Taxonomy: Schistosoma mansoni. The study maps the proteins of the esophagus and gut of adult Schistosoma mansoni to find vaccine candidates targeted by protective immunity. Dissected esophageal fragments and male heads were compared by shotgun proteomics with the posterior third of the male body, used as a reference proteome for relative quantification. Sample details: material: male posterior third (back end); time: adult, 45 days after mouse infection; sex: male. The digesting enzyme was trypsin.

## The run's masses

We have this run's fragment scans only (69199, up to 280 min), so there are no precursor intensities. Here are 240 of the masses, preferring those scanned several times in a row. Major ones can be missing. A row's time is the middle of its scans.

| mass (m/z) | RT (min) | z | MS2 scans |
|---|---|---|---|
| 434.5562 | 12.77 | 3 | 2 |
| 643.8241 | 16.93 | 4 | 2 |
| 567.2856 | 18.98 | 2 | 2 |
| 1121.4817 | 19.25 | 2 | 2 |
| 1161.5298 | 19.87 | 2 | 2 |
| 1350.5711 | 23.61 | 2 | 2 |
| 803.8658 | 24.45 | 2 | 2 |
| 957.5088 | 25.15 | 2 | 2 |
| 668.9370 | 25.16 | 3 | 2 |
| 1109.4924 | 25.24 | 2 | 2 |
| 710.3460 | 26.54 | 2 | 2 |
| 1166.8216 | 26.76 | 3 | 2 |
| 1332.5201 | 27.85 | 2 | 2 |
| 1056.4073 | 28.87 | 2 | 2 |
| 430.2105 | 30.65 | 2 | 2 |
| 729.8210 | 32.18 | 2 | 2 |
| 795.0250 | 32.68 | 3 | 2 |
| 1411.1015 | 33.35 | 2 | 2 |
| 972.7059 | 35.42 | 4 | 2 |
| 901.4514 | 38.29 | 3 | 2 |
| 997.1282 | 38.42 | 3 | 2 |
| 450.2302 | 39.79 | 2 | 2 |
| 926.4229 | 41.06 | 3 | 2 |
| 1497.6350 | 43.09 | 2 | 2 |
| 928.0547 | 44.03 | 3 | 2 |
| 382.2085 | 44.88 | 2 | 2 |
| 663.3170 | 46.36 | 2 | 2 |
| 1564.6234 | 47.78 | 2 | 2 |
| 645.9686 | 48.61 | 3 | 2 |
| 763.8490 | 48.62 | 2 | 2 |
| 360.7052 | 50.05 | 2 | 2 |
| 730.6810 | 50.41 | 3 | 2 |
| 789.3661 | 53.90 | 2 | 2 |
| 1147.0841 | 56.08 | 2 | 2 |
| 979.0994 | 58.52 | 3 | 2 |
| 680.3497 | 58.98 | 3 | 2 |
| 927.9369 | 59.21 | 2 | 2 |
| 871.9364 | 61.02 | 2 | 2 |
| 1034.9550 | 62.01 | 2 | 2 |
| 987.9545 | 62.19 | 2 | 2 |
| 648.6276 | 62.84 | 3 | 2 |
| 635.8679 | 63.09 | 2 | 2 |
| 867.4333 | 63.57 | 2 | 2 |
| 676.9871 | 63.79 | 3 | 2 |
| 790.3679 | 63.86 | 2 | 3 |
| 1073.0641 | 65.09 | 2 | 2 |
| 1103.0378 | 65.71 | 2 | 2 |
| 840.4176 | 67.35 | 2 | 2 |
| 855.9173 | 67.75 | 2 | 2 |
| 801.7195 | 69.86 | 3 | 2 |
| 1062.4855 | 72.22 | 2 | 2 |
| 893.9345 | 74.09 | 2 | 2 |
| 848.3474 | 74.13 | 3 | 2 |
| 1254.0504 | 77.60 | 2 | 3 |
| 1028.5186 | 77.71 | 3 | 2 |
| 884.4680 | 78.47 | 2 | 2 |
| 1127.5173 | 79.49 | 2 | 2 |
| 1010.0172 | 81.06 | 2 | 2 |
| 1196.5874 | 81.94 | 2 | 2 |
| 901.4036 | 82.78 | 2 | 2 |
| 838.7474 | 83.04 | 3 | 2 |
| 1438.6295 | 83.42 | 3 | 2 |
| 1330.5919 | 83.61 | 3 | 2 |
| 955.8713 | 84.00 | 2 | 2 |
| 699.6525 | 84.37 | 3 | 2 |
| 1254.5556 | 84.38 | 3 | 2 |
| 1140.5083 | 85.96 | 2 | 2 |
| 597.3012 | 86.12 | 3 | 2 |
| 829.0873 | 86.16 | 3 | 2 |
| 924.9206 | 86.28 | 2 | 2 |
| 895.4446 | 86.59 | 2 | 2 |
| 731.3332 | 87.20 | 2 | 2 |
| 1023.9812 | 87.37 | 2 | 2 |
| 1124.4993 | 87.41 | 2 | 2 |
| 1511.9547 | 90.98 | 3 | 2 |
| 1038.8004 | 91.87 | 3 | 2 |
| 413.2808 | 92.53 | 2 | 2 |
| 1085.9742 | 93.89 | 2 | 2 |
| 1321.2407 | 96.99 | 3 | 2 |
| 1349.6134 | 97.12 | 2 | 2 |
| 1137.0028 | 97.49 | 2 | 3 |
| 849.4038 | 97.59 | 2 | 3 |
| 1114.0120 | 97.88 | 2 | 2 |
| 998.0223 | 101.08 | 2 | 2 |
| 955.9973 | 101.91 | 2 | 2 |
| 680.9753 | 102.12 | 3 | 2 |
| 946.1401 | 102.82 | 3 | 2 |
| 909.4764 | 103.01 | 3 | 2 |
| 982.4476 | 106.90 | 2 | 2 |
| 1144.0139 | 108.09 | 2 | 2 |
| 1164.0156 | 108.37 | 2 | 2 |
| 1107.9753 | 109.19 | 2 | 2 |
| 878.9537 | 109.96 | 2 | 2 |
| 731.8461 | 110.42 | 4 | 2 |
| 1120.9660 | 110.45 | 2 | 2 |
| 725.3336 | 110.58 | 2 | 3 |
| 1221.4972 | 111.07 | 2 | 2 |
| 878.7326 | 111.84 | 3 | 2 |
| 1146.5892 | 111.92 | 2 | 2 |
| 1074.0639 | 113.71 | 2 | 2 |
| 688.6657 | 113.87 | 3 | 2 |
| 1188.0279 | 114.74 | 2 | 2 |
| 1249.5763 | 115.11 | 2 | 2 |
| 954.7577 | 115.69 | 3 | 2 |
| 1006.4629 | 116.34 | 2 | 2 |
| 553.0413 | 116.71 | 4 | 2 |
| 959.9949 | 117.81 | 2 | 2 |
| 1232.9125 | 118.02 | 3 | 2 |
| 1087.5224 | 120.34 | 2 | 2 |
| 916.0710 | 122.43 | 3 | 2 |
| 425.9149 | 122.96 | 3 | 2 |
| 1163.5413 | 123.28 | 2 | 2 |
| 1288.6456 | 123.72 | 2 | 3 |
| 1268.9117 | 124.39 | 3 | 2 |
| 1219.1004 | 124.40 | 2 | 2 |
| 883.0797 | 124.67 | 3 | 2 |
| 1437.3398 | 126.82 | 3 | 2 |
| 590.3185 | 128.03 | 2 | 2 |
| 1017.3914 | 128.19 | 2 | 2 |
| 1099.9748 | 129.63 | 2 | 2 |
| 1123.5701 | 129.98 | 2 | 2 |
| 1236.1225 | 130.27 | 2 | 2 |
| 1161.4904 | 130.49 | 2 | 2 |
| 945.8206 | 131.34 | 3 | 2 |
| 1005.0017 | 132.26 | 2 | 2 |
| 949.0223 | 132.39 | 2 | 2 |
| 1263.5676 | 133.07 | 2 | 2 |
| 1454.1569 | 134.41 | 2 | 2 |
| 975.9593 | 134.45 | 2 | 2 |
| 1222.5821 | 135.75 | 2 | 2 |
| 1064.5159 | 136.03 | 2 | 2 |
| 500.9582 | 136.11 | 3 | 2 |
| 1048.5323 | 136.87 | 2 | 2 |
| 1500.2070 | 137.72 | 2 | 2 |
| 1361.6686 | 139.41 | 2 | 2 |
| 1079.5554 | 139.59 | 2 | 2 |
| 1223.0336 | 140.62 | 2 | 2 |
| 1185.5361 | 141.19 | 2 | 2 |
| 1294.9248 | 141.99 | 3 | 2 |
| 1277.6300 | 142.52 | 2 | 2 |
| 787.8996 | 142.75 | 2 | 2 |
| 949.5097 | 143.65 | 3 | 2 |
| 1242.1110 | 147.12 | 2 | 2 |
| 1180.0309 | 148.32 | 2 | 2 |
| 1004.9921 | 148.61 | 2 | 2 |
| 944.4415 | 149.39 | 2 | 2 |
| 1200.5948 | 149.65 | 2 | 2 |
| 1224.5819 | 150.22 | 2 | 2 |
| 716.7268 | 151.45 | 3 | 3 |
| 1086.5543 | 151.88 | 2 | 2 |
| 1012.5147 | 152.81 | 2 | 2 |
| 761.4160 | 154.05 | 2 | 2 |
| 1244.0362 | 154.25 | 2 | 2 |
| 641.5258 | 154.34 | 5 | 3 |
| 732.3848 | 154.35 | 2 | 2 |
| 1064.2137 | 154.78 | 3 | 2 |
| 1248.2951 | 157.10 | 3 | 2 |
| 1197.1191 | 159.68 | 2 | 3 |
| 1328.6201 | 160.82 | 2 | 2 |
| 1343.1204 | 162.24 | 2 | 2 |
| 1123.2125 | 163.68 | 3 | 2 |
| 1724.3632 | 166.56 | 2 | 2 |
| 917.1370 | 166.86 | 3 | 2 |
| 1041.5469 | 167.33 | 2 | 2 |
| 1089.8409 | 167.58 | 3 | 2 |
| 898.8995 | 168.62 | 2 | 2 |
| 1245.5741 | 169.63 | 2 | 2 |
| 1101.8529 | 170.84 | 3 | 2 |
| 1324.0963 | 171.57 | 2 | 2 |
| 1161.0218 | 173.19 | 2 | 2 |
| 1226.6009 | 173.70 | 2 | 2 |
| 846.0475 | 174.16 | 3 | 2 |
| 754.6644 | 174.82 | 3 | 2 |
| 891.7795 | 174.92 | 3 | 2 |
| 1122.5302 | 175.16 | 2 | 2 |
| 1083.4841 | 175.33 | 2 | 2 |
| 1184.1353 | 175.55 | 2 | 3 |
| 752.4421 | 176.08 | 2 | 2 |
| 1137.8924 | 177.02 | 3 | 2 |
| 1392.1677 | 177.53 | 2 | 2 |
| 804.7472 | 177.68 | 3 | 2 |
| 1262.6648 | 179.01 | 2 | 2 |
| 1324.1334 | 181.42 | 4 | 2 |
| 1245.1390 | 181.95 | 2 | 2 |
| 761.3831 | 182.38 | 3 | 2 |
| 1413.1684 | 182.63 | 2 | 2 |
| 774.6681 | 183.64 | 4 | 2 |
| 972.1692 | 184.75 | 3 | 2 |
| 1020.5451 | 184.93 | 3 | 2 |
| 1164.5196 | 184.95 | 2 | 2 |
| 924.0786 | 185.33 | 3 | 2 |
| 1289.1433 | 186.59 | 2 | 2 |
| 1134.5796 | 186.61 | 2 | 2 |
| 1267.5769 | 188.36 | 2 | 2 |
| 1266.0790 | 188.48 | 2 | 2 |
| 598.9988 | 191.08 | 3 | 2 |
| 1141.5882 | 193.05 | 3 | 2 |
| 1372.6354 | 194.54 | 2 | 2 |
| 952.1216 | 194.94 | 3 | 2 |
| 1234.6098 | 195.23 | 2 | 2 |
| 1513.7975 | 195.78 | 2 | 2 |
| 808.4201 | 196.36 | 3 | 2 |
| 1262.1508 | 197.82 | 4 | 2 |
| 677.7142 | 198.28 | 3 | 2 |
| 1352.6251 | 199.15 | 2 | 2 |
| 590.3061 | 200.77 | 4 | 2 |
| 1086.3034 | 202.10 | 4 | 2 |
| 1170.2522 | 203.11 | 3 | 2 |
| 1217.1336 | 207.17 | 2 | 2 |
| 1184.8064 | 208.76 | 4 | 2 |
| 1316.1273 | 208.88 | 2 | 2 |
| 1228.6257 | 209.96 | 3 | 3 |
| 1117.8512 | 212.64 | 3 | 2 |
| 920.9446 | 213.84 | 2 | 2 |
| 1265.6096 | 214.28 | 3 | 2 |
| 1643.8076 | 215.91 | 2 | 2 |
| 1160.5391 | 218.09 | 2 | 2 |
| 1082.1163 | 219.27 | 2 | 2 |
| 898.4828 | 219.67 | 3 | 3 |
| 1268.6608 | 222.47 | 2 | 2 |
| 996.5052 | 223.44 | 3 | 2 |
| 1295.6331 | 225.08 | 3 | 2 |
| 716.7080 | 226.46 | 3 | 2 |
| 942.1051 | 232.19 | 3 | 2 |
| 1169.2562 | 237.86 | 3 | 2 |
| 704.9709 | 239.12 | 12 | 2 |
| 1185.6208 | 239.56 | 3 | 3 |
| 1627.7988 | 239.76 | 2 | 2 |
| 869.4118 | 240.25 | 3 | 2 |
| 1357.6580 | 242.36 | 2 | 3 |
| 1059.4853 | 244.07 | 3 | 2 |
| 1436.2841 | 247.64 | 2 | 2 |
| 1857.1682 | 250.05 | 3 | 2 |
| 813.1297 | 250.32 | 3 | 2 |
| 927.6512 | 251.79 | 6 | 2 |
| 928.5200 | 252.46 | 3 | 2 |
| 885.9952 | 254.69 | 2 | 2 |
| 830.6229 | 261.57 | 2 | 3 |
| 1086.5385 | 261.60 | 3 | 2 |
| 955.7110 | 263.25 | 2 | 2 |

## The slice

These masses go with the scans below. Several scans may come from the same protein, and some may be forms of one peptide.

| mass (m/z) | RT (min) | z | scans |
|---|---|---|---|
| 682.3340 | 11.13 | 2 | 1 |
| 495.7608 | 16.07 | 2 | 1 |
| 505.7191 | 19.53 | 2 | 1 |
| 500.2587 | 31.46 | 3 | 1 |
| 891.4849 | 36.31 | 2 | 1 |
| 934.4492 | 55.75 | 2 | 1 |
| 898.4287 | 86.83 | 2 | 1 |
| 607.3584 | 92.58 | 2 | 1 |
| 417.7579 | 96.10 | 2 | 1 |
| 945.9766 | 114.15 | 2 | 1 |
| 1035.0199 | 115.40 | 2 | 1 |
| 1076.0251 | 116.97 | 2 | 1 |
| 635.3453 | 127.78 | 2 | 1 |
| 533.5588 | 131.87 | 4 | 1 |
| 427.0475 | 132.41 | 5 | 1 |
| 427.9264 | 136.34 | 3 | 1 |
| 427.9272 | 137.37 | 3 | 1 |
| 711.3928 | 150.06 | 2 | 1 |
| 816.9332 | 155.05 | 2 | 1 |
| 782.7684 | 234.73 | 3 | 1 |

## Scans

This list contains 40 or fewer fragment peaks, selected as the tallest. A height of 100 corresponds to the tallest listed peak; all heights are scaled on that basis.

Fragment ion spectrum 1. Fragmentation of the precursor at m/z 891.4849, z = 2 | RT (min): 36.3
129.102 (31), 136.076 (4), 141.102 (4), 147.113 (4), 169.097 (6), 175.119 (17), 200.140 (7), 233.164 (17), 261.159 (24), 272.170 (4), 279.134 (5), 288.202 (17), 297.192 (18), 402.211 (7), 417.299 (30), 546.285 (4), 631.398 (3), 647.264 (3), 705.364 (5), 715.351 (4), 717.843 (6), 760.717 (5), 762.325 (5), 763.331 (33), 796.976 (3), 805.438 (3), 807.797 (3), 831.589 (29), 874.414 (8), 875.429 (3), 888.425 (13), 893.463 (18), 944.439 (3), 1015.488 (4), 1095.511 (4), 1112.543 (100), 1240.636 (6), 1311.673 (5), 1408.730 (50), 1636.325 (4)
Leading candidate: IFIPAKPATQSGTHGTR, very high
Annotated peaks: 175.12 y1 | 715.35 y7 | 1015.49 y10 | 1112.54 y11 | 1240.64 y12 | 1311.67 y13 | 1408.73 y14 | 261.16 b2 | 1095.51 y11-NH3 | 233.16 a2 | 141.10 PA-CO internal | 169.10 PA internal | 200.14 AK internal | 297.19 PAK internal

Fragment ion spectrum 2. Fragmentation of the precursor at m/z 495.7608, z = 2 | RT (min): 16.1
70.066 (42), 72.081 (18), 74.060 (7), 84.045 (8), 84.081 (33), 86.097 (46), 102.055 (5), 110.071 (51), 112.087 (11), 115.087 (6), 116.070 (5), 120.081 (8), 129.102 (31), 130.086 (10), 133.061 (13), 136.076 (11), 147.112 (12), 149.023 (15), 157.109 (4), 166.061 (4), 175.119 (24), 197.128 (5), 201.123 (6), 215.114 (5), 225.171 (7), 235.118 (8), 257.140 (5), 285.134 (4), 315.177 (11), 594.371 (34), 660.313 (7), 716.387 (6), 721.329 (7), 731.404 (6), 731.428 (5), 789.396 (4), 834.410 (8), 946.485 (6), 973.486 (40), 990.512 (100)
Leading candidate: RLC[Carbamidomethyl]ETVGR, very high
Annotated peaks: 175.12 y1 | 721.33 y6 | 834.41 y7 | 660.31 b5 | 157.11 y1-H2O | 215.11 y2-NH3 | 990.51 precursor | 72.08 immonium V | 74.06 immonium T | 84.05 immonium E-H2O | 86.10 immonium L/I | 102.06 immonium E | 112.09 immonium R-NH3

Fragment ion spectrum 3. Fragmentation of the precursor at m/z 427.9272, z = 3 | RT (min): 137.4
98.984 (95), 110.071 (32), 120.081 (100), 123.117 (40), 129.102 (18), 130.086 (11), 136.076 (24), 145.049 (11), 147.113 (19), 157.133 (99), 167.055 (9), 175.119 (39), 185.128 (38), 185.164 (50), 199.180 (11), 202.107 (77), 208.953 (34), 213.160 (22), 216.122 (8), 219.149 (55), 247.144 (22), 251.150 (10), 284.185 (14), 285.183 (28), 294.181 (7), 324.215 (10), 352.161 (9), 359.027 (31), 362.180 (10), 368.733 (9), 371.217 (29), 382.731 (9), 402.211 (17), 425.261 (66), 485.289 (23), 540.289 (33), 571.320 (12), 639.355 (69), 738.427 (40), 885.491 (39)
Leading candidate: ALLVFVVDHIR, very high
Annotated peaks: 175.12 y1 | 425.26 y3 | 540.29 y4 | 639.36 y5 | 738.43 y6 | 885.49 y7 | 185.13 b2 | 157.13 a2 | 185.16 LV-CO internal | 213.16 LV internal | 219.15 VF-CO internal | 247.14 VF internal | 251.15 HI internal | 352.16 VDH internal | 110.07 immonium H | 120.08 immonium F

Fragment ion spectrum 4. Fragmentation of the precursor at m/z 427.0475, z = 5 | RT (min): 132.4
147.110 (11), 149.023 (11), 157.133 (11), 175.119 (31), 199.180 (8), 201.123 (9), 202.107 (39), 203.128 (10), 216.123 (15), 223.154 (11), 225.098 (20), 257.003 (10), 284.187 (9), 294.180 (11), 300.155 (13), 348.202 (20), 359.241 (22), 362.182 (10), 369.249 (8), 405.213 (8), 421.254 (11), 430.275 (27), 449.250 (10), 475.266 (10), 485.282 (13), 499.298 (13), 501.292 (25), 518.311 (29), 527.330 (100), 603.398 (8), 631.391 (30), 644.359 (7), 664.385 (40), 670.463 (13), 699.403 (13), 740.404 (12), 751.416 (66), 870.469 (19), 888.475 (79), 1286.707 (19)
Leading candidate: TPLHIGLIADLVHSHPAALR, high
Annotated peaks: 175.12 y1 | 359.24 y3 | 430.28 y4 | 527.33 y5 | 664.39 y6 | 751.42 y7 | 888.48 y8 | 1286.71 y12 | 449.25 b4 | 870.47 y8-H2O | 294.18 b3-H2O | 216.12 b4-H2O 2+ | 421.25 a4 | 225.10 HS internal | 300.16 IAD internal | 348.20 PLH internal | 518.31 PLHIG internal | 631.39 PLHIGL internal

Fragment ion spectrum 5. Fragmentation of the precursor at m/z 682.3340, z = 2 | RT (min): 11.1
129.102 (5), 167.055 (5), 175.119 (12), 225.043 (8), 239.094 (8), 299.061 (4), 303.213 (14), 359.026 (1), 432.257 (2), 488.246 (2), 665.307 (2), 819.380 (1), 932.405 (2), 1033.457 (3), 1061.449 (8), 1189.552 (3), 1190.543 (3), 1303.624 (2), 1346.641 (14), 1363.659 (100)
Leading candidate: M[Oxidation]SRPLSDQ[Deamidated]EKR, low; or MSRP[Oxidation]LSDQ[Deamidated]EKR, very low
The peaks do not settle the modification site.
Annotated peaks, assuming the first: 175.12 y1 | 303.21 y2 | 432.26 y3 | 932.41 b8 | 1061.45 b9 | 1189.55 b10 | 1033.46 a9 | 1363.66 precursor

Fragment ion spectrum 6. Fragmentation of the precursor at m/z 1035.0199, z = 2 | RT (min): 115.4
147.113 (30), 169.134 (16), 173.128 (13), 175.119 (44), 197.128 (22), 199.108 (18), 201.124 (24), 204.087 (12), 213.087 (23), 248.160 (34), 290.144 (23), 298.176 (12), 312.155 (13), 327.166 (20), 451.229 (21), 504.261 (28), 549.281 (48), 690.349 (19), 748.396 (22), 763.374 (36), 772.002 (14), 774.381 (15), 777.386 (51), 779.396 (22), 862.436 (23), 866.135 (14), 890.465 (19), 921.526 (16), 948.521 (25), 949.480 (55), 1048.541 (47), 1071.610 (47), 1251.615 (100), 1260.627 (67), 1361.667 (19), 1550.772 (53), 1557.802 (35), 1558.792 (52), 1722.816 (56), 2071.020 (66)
Leading candidate: RLESYVTVTSDLENDVTK, high
Annotated peaks: 147.11 y1 | 248.16 y2 | 748.40 b6 | 948.52 b8 | 1251.62 b11 | 1722.82 b15

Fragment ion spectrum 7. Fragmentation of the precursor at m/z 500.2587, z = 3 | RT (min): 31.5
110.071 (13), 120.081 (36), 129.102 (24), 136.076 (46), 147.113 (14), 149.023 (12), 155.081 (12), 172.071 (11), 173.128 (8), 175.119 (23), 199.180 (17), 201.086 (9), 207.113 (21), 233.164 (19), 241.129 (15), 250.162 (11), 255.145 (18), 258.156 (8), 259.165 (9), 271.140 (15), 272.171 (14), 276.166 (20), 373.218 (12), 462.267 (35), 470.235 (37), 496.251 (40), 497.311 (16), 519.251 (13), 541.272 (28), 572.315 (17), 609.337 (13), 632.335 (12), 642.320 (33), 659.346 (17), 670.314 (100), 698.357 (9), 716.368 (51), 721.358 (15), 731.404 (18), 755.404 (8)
Leading candidate: TRPDAELGSAQTPR, very high
Annotated peaks: 175.12 y1 | 272.17 y2 | 373.22 y3 | 572.32 y5 | 659.35 y6 | 716.37 y7 | 258.16 b2 | 470.24 b4 | 541.27 b5 | 271.14 b5 2+ | 670.31 b6 | 255.15 y2-NH3 | 642.32 y6-NH3 | 698.36 y7-H2O | 241.13 b2-NH3 | 201.09 AE internal

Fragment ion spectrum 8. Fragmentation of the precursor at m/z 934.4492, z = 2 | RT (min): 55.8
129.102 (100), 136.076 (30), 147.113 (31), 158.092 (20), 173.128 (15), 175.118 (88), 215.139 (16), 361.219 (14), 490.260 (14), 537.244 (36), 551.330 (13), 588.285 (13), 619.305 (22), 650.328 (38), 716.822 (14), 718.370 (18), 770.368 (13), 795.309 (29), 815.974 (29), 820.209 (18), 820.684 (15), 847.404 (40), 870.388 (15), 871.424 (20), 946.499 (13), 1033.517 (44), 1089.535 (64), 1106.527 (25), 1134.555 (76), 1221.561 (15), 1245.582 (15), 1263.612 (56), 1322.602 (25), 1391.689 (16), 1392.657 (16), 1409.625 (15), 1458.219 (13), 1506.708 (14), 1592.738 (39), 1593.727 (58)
Leading candidate: KFSNQETSVEVEESVR, high
Annotated peaks: 175.12 y1 | 361.22 y3 | 490.26 y4 | 619.31 y5 | 718.37 y6 | 847.40 y7 | 946.50 y8 | 1033.52 y9 | 1134.56 y10 | 1263.61 y11 | 1592.74 y14 | 158.09 y1-NH3 | 1245.58 y11-H2O | 588.29 b5-NH3

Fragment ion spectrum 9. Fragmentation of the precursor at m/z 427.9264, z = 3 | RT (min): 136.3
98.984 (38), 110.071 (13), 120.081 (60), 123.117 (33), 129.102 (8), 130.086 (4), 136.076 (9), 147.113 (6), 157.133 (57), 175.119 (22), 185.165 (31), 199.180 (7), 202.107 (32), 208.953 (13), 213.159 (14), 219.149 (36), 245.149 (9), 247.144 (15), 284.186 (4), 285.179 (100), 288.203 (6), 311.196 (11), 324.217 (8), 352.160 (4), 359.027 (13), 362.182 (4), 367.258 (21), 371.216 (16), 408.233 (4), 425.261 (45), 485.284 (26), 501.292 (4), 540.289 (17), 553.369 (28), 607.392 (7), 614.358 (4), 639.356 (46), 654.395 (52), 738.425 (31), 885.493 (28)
The same precursor as scan 3. Recurring here: that scan's y1, y3, y4, y5, y6 and y7.
Leading candidate: ALLVFVVDHIR, very high
Annotated peaks: 175.12 y1 | 288.20 y2 | 425.26 y3 | 540.29 y4 | 639.36 y5 | 738.43 y6 | 885.49 y7 | 408.23 y3-NH3 | 157.13 a2 | 352.16 VDH internal | 110.07 immonium H | 120.08 immonium F

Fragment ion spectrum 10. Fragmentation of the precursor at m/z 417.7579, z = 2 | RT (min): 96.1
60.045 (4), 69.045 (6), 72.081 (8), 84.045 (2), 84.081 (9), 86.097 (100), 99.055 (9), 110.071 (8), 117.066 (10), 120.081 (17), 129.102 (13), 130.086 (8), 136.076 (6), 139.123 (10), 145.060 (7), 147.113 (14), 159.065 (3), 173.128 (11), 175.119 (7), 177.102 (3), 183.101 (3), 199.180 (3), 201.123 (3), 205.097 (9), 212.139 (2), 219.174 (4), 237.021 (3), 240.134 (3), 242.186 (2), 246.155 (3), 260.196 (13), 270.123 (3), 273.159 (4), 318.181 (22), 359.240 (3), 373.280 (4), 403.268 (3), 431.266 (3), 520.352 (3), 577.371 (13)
Leading candidate: GSLGFLLK, very high
Annotated peaks: 147.11 y1 | 260.20 y2 | 373.28 y3 | 520.35 y4 | 577.37 y5 | 145.06 b2 | 129.10 y1-H2O | 130.09 y1-NH3 | 242.19 y2-H2O | 240.13 b3-H2O | 117.07 a2 | 173.13 SL-CO internal | 177.10 GF-CO internal | 201.12 SL internal | 205.10 GF internal | 318.18 LGF internal | 431.27 LGFL internal | 60.05 immonium S | 84.08 immonium K-NH3 | 86.10 immonium L/I | 120.08 immonium F

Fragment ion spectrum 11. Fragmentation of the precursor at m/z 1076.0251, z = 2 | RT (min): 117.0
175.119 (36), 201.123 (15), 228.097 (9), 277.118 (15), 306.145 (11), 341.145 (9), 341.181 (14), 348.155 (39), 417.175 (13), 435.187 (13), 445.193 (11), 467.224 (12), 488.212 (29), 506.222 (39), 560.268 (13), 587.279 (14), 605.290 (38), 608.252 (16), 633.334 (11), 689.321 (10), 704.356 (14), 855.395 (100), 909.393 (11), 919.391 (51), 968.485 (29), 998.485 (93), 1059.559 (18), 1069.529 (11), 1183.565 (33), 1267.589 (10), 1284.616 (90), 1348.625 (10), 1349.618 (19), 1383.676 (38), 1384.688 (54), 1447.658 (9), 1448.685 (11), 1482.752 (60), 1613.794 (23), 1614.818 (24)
Leading candidate: SAFEAVVVTNTLPQEENM[Oxidation]R, high
Annotated peaks: 175.12 y1 | 919.39 y7 | 1348.63 y11 | 1447.66 y12 | 306.15 b3 | 435.19 b4 | 506.22 b5 | 605.29 b6 | 704.36 b7 | 855.40 y7-CH4SO | 1069.53 y9-CH4SO | 1183.57 y10-CH4SO | 1284.62 y11-CH4SO | 1383.68 y12-CH4SO | 1482.75 y13-CH4SO | 417.18 b4-H2O | 488.21 b5-H2O | 587.28 b6-H2O | 348.16 AFE internal | 1384.69 y12-CH4SO isotope

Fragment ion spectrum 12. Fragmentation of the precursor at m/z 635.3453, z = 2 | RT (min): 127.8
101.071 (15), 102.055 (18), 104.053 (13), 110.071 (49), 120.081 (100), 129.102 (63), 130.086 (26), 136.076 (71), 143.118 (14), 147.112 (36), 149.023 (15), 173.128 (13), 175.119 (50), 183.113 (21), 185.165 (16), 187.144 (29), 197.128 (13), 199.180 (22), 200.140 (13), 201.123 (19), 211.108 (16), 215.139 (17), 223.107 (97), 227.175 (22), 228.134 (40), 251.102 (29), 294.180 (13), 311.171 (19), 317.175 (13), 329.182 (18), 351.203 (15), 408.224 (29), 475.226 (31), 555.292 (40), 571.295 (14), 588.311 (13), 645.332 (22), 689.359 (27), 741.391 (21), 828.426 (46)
Leading candidate: INTLSSVFGGFK, very high
Annotated peaks: 147.11 y1 | 294.18 y2 | 351.20 y3 | 408.22 y4 | 555.29 y5 | 741.39 y7 | 828.43 y8 | 228.13 b2 | 329.18 b3 | 129.10 y1-H2O | 130.09 y1-NH3 | 211.11 b2-NH3 | 311.17 b3-H2O | 200.14 a2 | 120.08 immonium F

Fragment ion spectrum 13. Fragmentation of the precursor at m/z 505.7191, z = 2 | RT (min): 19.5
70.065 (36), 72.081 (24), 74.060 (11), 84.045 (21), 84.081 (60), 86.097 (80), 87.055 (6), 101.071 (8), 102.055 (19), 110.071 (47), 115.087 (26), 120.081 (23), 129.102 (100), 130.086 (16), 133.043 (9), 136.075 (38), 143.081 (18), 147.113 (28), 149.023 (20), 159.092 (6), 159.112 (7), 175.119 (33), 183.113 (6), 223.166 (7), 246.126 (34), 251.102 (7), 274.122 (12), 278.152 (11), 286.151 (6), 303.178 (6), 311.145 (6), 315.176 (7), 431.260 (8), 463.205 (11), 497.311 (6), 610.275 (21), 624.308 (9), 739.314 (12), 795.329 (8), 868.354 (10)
Leading candidate: AAEEFC[Carbamidomethyl]QR, very high
Annotated peaks: 175.12 y1 | 303.18 y2 | 463.21 y3 | 610.28 y4 | 739.31 y5 | 868.35 y6 | 143.08 b2 | 286.15 y2-NH3 | 115.09 a2 | 84.05 immonium E-H2O | 101.07 immonium Q | 102.06 immonium E | 120.08 immonium F | 133.04 immonium C(cam)

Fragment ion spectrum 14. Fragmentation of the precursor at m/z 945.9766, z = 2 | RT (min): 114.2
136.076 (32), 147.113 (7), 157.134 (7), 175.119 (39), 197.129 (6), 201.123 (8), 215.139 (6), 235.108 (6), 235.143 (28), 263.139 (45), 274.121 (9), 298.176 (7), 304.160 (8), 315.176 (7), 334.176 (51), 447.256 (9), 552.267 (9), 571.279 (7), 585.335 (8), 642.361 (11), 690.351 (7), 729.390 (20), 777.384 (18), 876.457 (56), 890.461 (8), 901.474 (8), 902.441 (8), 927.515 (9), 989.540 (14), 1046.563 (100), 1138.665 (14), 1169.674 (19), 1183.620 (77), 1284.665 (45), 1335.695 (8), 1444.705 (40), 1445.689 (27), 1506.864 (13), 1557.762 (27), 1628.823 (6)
Leading candidate: VYAIC[Carbamidomethyl]THGIFSGPALER, very high
Annotated peaks: 175.12 y1 | 304.16 y2 | 585.34 y5 | 642.36 y6 | 729.39 y7 | 876.46 y8 | 989.54 y9 | 1046.56 y10 | 1183.62 y11 | 1284.67 y12 | 1444.71 y13 | 1628.82 y15 | 263.14 b2 | 334.18 b3 | 447.26 b4 | 235.14 a2 | 235.11 YA internal | 274.12 IC[Carbamidomethyl] internal | 136.08 immonium Y

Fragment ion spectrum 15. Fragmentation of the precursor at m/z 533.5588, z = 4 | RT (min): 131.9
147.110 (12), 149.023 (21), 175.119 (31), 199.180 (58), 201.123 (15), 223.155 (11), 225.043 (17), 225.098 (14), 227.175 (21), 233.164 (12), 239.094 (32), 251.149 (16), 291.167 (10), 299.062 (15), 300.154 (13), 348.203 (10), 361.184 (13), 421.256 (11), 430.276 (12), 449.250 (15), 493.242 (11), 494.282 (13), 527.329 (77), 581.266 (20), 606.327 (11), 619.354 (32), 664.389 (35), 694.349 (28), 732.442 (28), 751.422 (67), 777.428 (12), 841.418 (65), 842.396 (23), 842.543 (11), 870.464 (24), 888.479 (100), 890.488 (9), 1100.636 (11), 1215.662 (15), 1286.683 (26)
The same neutral mass as scan 4, in a different charge state. The peaks in common include scan 4's b4, y1, y4, y5, y6, y7, y8 and y12.
Leading candidate: TPLHIGLIADLVHSHPAALR, very high
Annotated peaks: 175.12 y1 | 430.28 y4 | 527.33 y5 | 664.39 y6 | 751.42 y7 | 251.15 y7 3+ | 888.48 y8 | 494.28 y9 2+ | 1100.64 y10 | 1215.66 y11 | 1286.68 y12 | 449.25 b4 | 619.35 b6 | 732.44 b7 | 870.46 y8-H2O | 421.26 a4 | 199.18 LI-CO internal | 225.10 HS internal | 227.18 LI internal | 300.15 IAD internal | 348.20 PLH internal

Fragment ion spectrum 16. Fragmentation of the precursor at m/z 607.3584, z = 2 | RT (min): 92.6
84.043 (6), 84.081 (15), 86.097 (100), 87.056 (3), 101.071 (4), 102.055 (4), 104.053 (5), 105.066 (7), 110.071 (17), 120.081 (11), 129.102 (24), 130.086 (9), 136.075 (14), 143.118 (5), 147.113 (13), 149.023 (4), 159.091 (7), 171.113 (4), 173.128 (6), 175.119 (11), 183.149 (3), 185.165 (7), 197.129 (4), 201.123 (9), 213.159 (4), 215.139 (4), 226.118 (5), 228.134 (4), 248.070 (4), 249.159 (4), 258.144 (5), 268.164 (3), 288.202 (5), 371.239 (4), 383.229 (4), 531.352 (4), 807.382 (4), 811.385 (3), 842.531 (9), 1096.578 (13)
Leading candidate: KEPNKFVVPR, high
Annotated peaks: 175.12 y1 | 371.24 y3 | 258.14 b2 | 84.04 immonium E-H2O | 84.08 immonium K-NH3 | 87.06 immonium N | 102.06 immonium E | 120.08 immonium F

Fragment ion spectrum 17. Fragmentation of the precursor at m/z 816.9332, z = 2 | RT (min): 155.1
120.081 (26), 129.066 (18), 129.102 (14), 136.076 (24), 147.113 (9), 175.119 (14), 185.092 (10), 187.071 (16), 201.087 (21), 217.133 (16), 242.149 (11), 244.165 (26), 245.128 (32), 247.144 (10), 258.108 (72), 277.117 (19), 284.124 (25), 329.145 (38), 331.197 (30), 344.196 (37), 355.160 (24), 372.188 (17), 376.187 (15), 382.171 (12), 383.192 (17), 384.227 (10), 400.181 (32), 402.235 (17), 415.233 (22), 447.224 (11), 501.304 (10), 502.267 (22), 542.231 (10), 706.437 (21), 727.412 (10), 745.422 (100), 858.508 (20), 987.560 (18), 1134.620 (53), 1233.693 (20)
Leading candidate: AGEAAVFEIPFVASPK, very high
Annotated peaks: 147.11 y1 | 244.17 y2 | 331.20 y3 | 402.24 y4 | 501.30 y5 | 745.42 y7 | 858.51 y8 | 1134.62 y10 | 1233.69 y11 | 129.07 b2 | 258.11 b3 | 329.15 b4 | 400.18 b5 | 129.10 y1-H2O | 384.23 y4-H2O | 727.41 y7-H2O | 382.17 b5-H2O | 372.19 a5 | 185.09 SP internal | 187.07 GE internal | 201.09 EA internal | 217.13 PF-CO internal | 242.15 AAV internal | 245.13 PF internal | 247.14 VF internal | 277.12 FE internal | 344.20 PFV internal | 376.19 VFE internal | 415.23 PFVA internal | 447.22 AVFE internal | 502.27 PFVAS internal | 120.08 immonium F

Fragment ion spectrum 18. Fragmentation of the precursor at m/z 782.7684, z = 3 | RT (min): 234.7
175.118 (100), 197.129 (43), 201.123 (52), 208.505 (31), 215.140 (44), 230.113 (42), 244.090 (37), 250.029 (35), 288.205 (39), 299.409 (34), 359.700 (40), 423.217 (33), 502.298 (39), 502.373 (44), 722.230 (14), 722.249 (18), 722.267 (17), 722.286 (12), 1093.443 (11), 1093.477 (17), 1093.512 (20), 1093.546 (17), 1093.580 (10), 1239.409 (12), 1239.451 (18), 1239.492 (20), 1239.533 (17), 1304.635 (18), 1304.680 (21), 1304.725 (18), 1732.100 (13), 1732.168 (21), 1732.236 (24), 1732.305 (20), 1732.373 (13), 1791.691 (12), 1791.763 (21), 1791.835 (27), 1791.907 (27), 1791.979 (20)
Leading candidate: no peptide assigned

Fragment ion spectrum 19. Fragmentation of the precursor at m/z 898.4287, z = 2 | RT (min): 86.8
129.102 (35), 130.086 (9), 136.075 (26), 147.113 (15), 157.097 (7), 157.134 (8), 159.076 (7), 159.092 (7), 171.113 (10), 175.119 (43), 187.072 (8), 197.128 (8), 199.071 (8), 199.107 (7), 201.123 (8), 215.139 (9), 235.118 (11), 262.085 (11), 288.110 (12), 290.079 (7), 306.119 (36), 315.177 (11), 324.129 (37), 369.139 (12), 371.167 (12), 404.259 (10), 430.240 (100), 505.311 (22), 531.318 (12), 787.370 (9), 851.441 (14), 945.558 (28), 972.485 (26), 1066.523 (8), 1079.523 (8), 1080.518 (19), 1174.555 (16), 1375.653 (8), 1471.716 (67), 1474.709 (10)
Leading candidate: GEHPTVSDIQWDPTGR with an M+1 precursor, moderate
Annotated peaks: 175.12 y1 | 430.24 y4 | 972.49 y8 | 1174.56 y10 | 1471.72 y13 | 187.07 b2 | 324.13 b3 | 315.18 y3-H2O | 306.12 b3-H2O | 159.08 a2 | 171.11 PT-CO internal | 199.11 PT internal | 201.12 TV internal | 235.12 HP internal | 159.09 immonium W

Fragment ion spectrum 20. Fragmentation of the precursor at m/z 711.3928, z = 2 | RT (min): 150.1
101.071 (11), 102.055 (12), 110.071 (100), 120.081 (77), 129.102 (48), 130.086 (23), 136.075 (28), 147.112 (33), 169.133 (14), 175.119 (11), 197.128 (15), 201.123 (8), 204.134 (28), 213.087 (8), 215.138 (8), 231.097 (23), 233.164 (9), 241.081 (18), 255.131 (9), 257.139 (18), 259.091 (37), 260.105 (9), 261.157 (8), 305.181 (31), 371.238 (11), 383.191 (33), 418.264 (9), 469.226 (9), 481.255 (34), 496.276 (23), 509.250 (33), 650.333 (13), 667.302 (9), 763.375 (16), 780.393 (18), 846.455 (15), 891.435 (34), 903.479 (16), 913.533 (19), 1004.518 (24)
Leading candidate: FQIQYNLPITGK, low
Annotated peaks: 147.11 y1 | 204.13 y2 | 305.18 y3 | 418.26 y4 | 1004.52 b8 | 129.10 y1-H2O | 130.09 y1-NH3 | 101.07 immonium Q | 120.08 immonium F | 136.08 immonium Y

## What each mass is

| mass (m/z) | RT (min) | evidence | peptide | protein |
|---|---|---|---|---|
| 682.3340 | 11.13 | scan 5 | M[Oxidation]SRPLSDQ[Deamidated]EKR (uncertain) | PYGM of Oryctolagus cuniculus, a contaminant, if the peptide is right |
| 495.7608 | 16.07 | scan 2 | RLC[Carbamidomethyl]ETVGR | Tyrosinase_Cu-bd domain-containing protein (A0A5K4F665) |
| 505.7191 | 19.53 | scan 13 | AAEEFC[Carbamidomethyl]QR | NADH dehydrogenase [ubiquinone] iron-sulfur protein 4, mitochondrial (A0A3Q0KCV2) |
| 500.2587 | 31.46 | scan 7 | TRPDAELGSAQTPR | Titin (A0A5K4F2F1) |
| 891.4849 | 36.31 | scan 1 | IFIPAKPATQSGTHGTR | NADH dehydrogenase [ubiquinone] iron-sulfur protein 4, mitochondrial (A0A3Q0KCV2) |
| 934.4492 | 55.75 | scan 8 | KFSNQETSVEVEESVR | ribose-phosphate diphosphokinase (G4VE33) |
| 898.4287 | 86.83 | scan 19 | GEHPTVSDIQWDPTGR with an M+1 precursor (uncertain) | - |
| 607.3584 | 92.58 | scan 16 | KEPNKFVVPR | PYGM of Oryctolagus cuniculus, a contaminant |
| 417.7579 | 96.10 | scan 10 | GSLGFLLK | Tyrosinase_Cu-bd domain-containing protein (A0A5K4F665) |
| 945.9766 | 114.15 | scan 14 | VYAIC[Carbamidomethyl]THGIFSGPALER | ribose-phosphate diphosphokinase (G4VE33) |
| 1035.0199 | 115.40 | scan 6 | RLESYVTVTSDLENDVTK | Tyrosinase_Cu-bd domain-containing protein (A0A5K4F665) |
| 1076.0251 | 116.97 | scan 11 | SAFEAVVVTNTLPQEENM[Oxidation]R | ribose-phosphate diphosphokinase (G4VE33) |
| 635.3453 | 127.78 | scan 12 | INTLSSVFGGFK | Synaptosomal associated protein, putative (A0A3Q0KF46) |
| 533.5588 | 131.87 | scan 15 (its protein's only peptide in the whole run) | TPLHIGLIADLVHSHPAALR | N-acetylglucosamine-6-phosphate deacetylase (G4LVB5) (rests on one peptide) |
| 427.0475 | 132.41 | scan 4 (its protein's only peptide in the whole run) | TPLHIGLIADLVHSHPAALR | N-acetylglucosamine-6-phosphate deacetylase (G4LVB5) (rests on one peptide) |
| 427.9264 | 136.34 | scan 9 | ALLVFVVDHIR | Tyrosinase_Cu-bd domain-containing protein (A0A5K4F665) |
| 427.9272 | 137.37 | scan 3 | ALLVFVVDHIR | Tyrosinase_Cu-bd domain-containing protein (A0A5K4F665) |
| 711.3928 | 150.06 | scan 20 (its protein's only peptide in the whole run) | FQIQYNLPITGK (only a guess) | Matrix metallopeptidase-7 (M10 family) (A0A3Q0KP46), if the peptide is right (rests on one peptide) |
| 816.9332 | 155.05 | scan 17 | AGEAAVFEIPFVASPK | Titin (A0A5K4F2F1) |
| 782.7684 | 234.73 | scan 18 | unknown | - |

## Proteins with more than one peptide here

- Scans 1 and 13: 2 peptides of NADH dehydrogenase [ubiquinone] iron-sulfur protein 4, mitochondrial (A0A3Q0KCV2). These scans cover residues 70-86 and 124-131 of its 166 residues.
- Scans 2, 3, 6, 9 and 10: 4 peptides of Tyrosinase_Cu-bd domain-containing protein (A0A5K4F665). These scans cover residues 1675-1682, 1714-1721, 2255-2272 and 2275-2285 of its 7283 residues.
- Scans 7 and 17: 2 peptides of Titin (A0A5K4F2F1). These scans cover residues 846-861 and 872-885 of its 1078 residues.
- Scans 8, 11 and 14: 3 peptides of ribose-phosphate diphosphokinase (G4VE33). These scans cover residues 34-49, 244-260 and 264-282 of its 318 residues.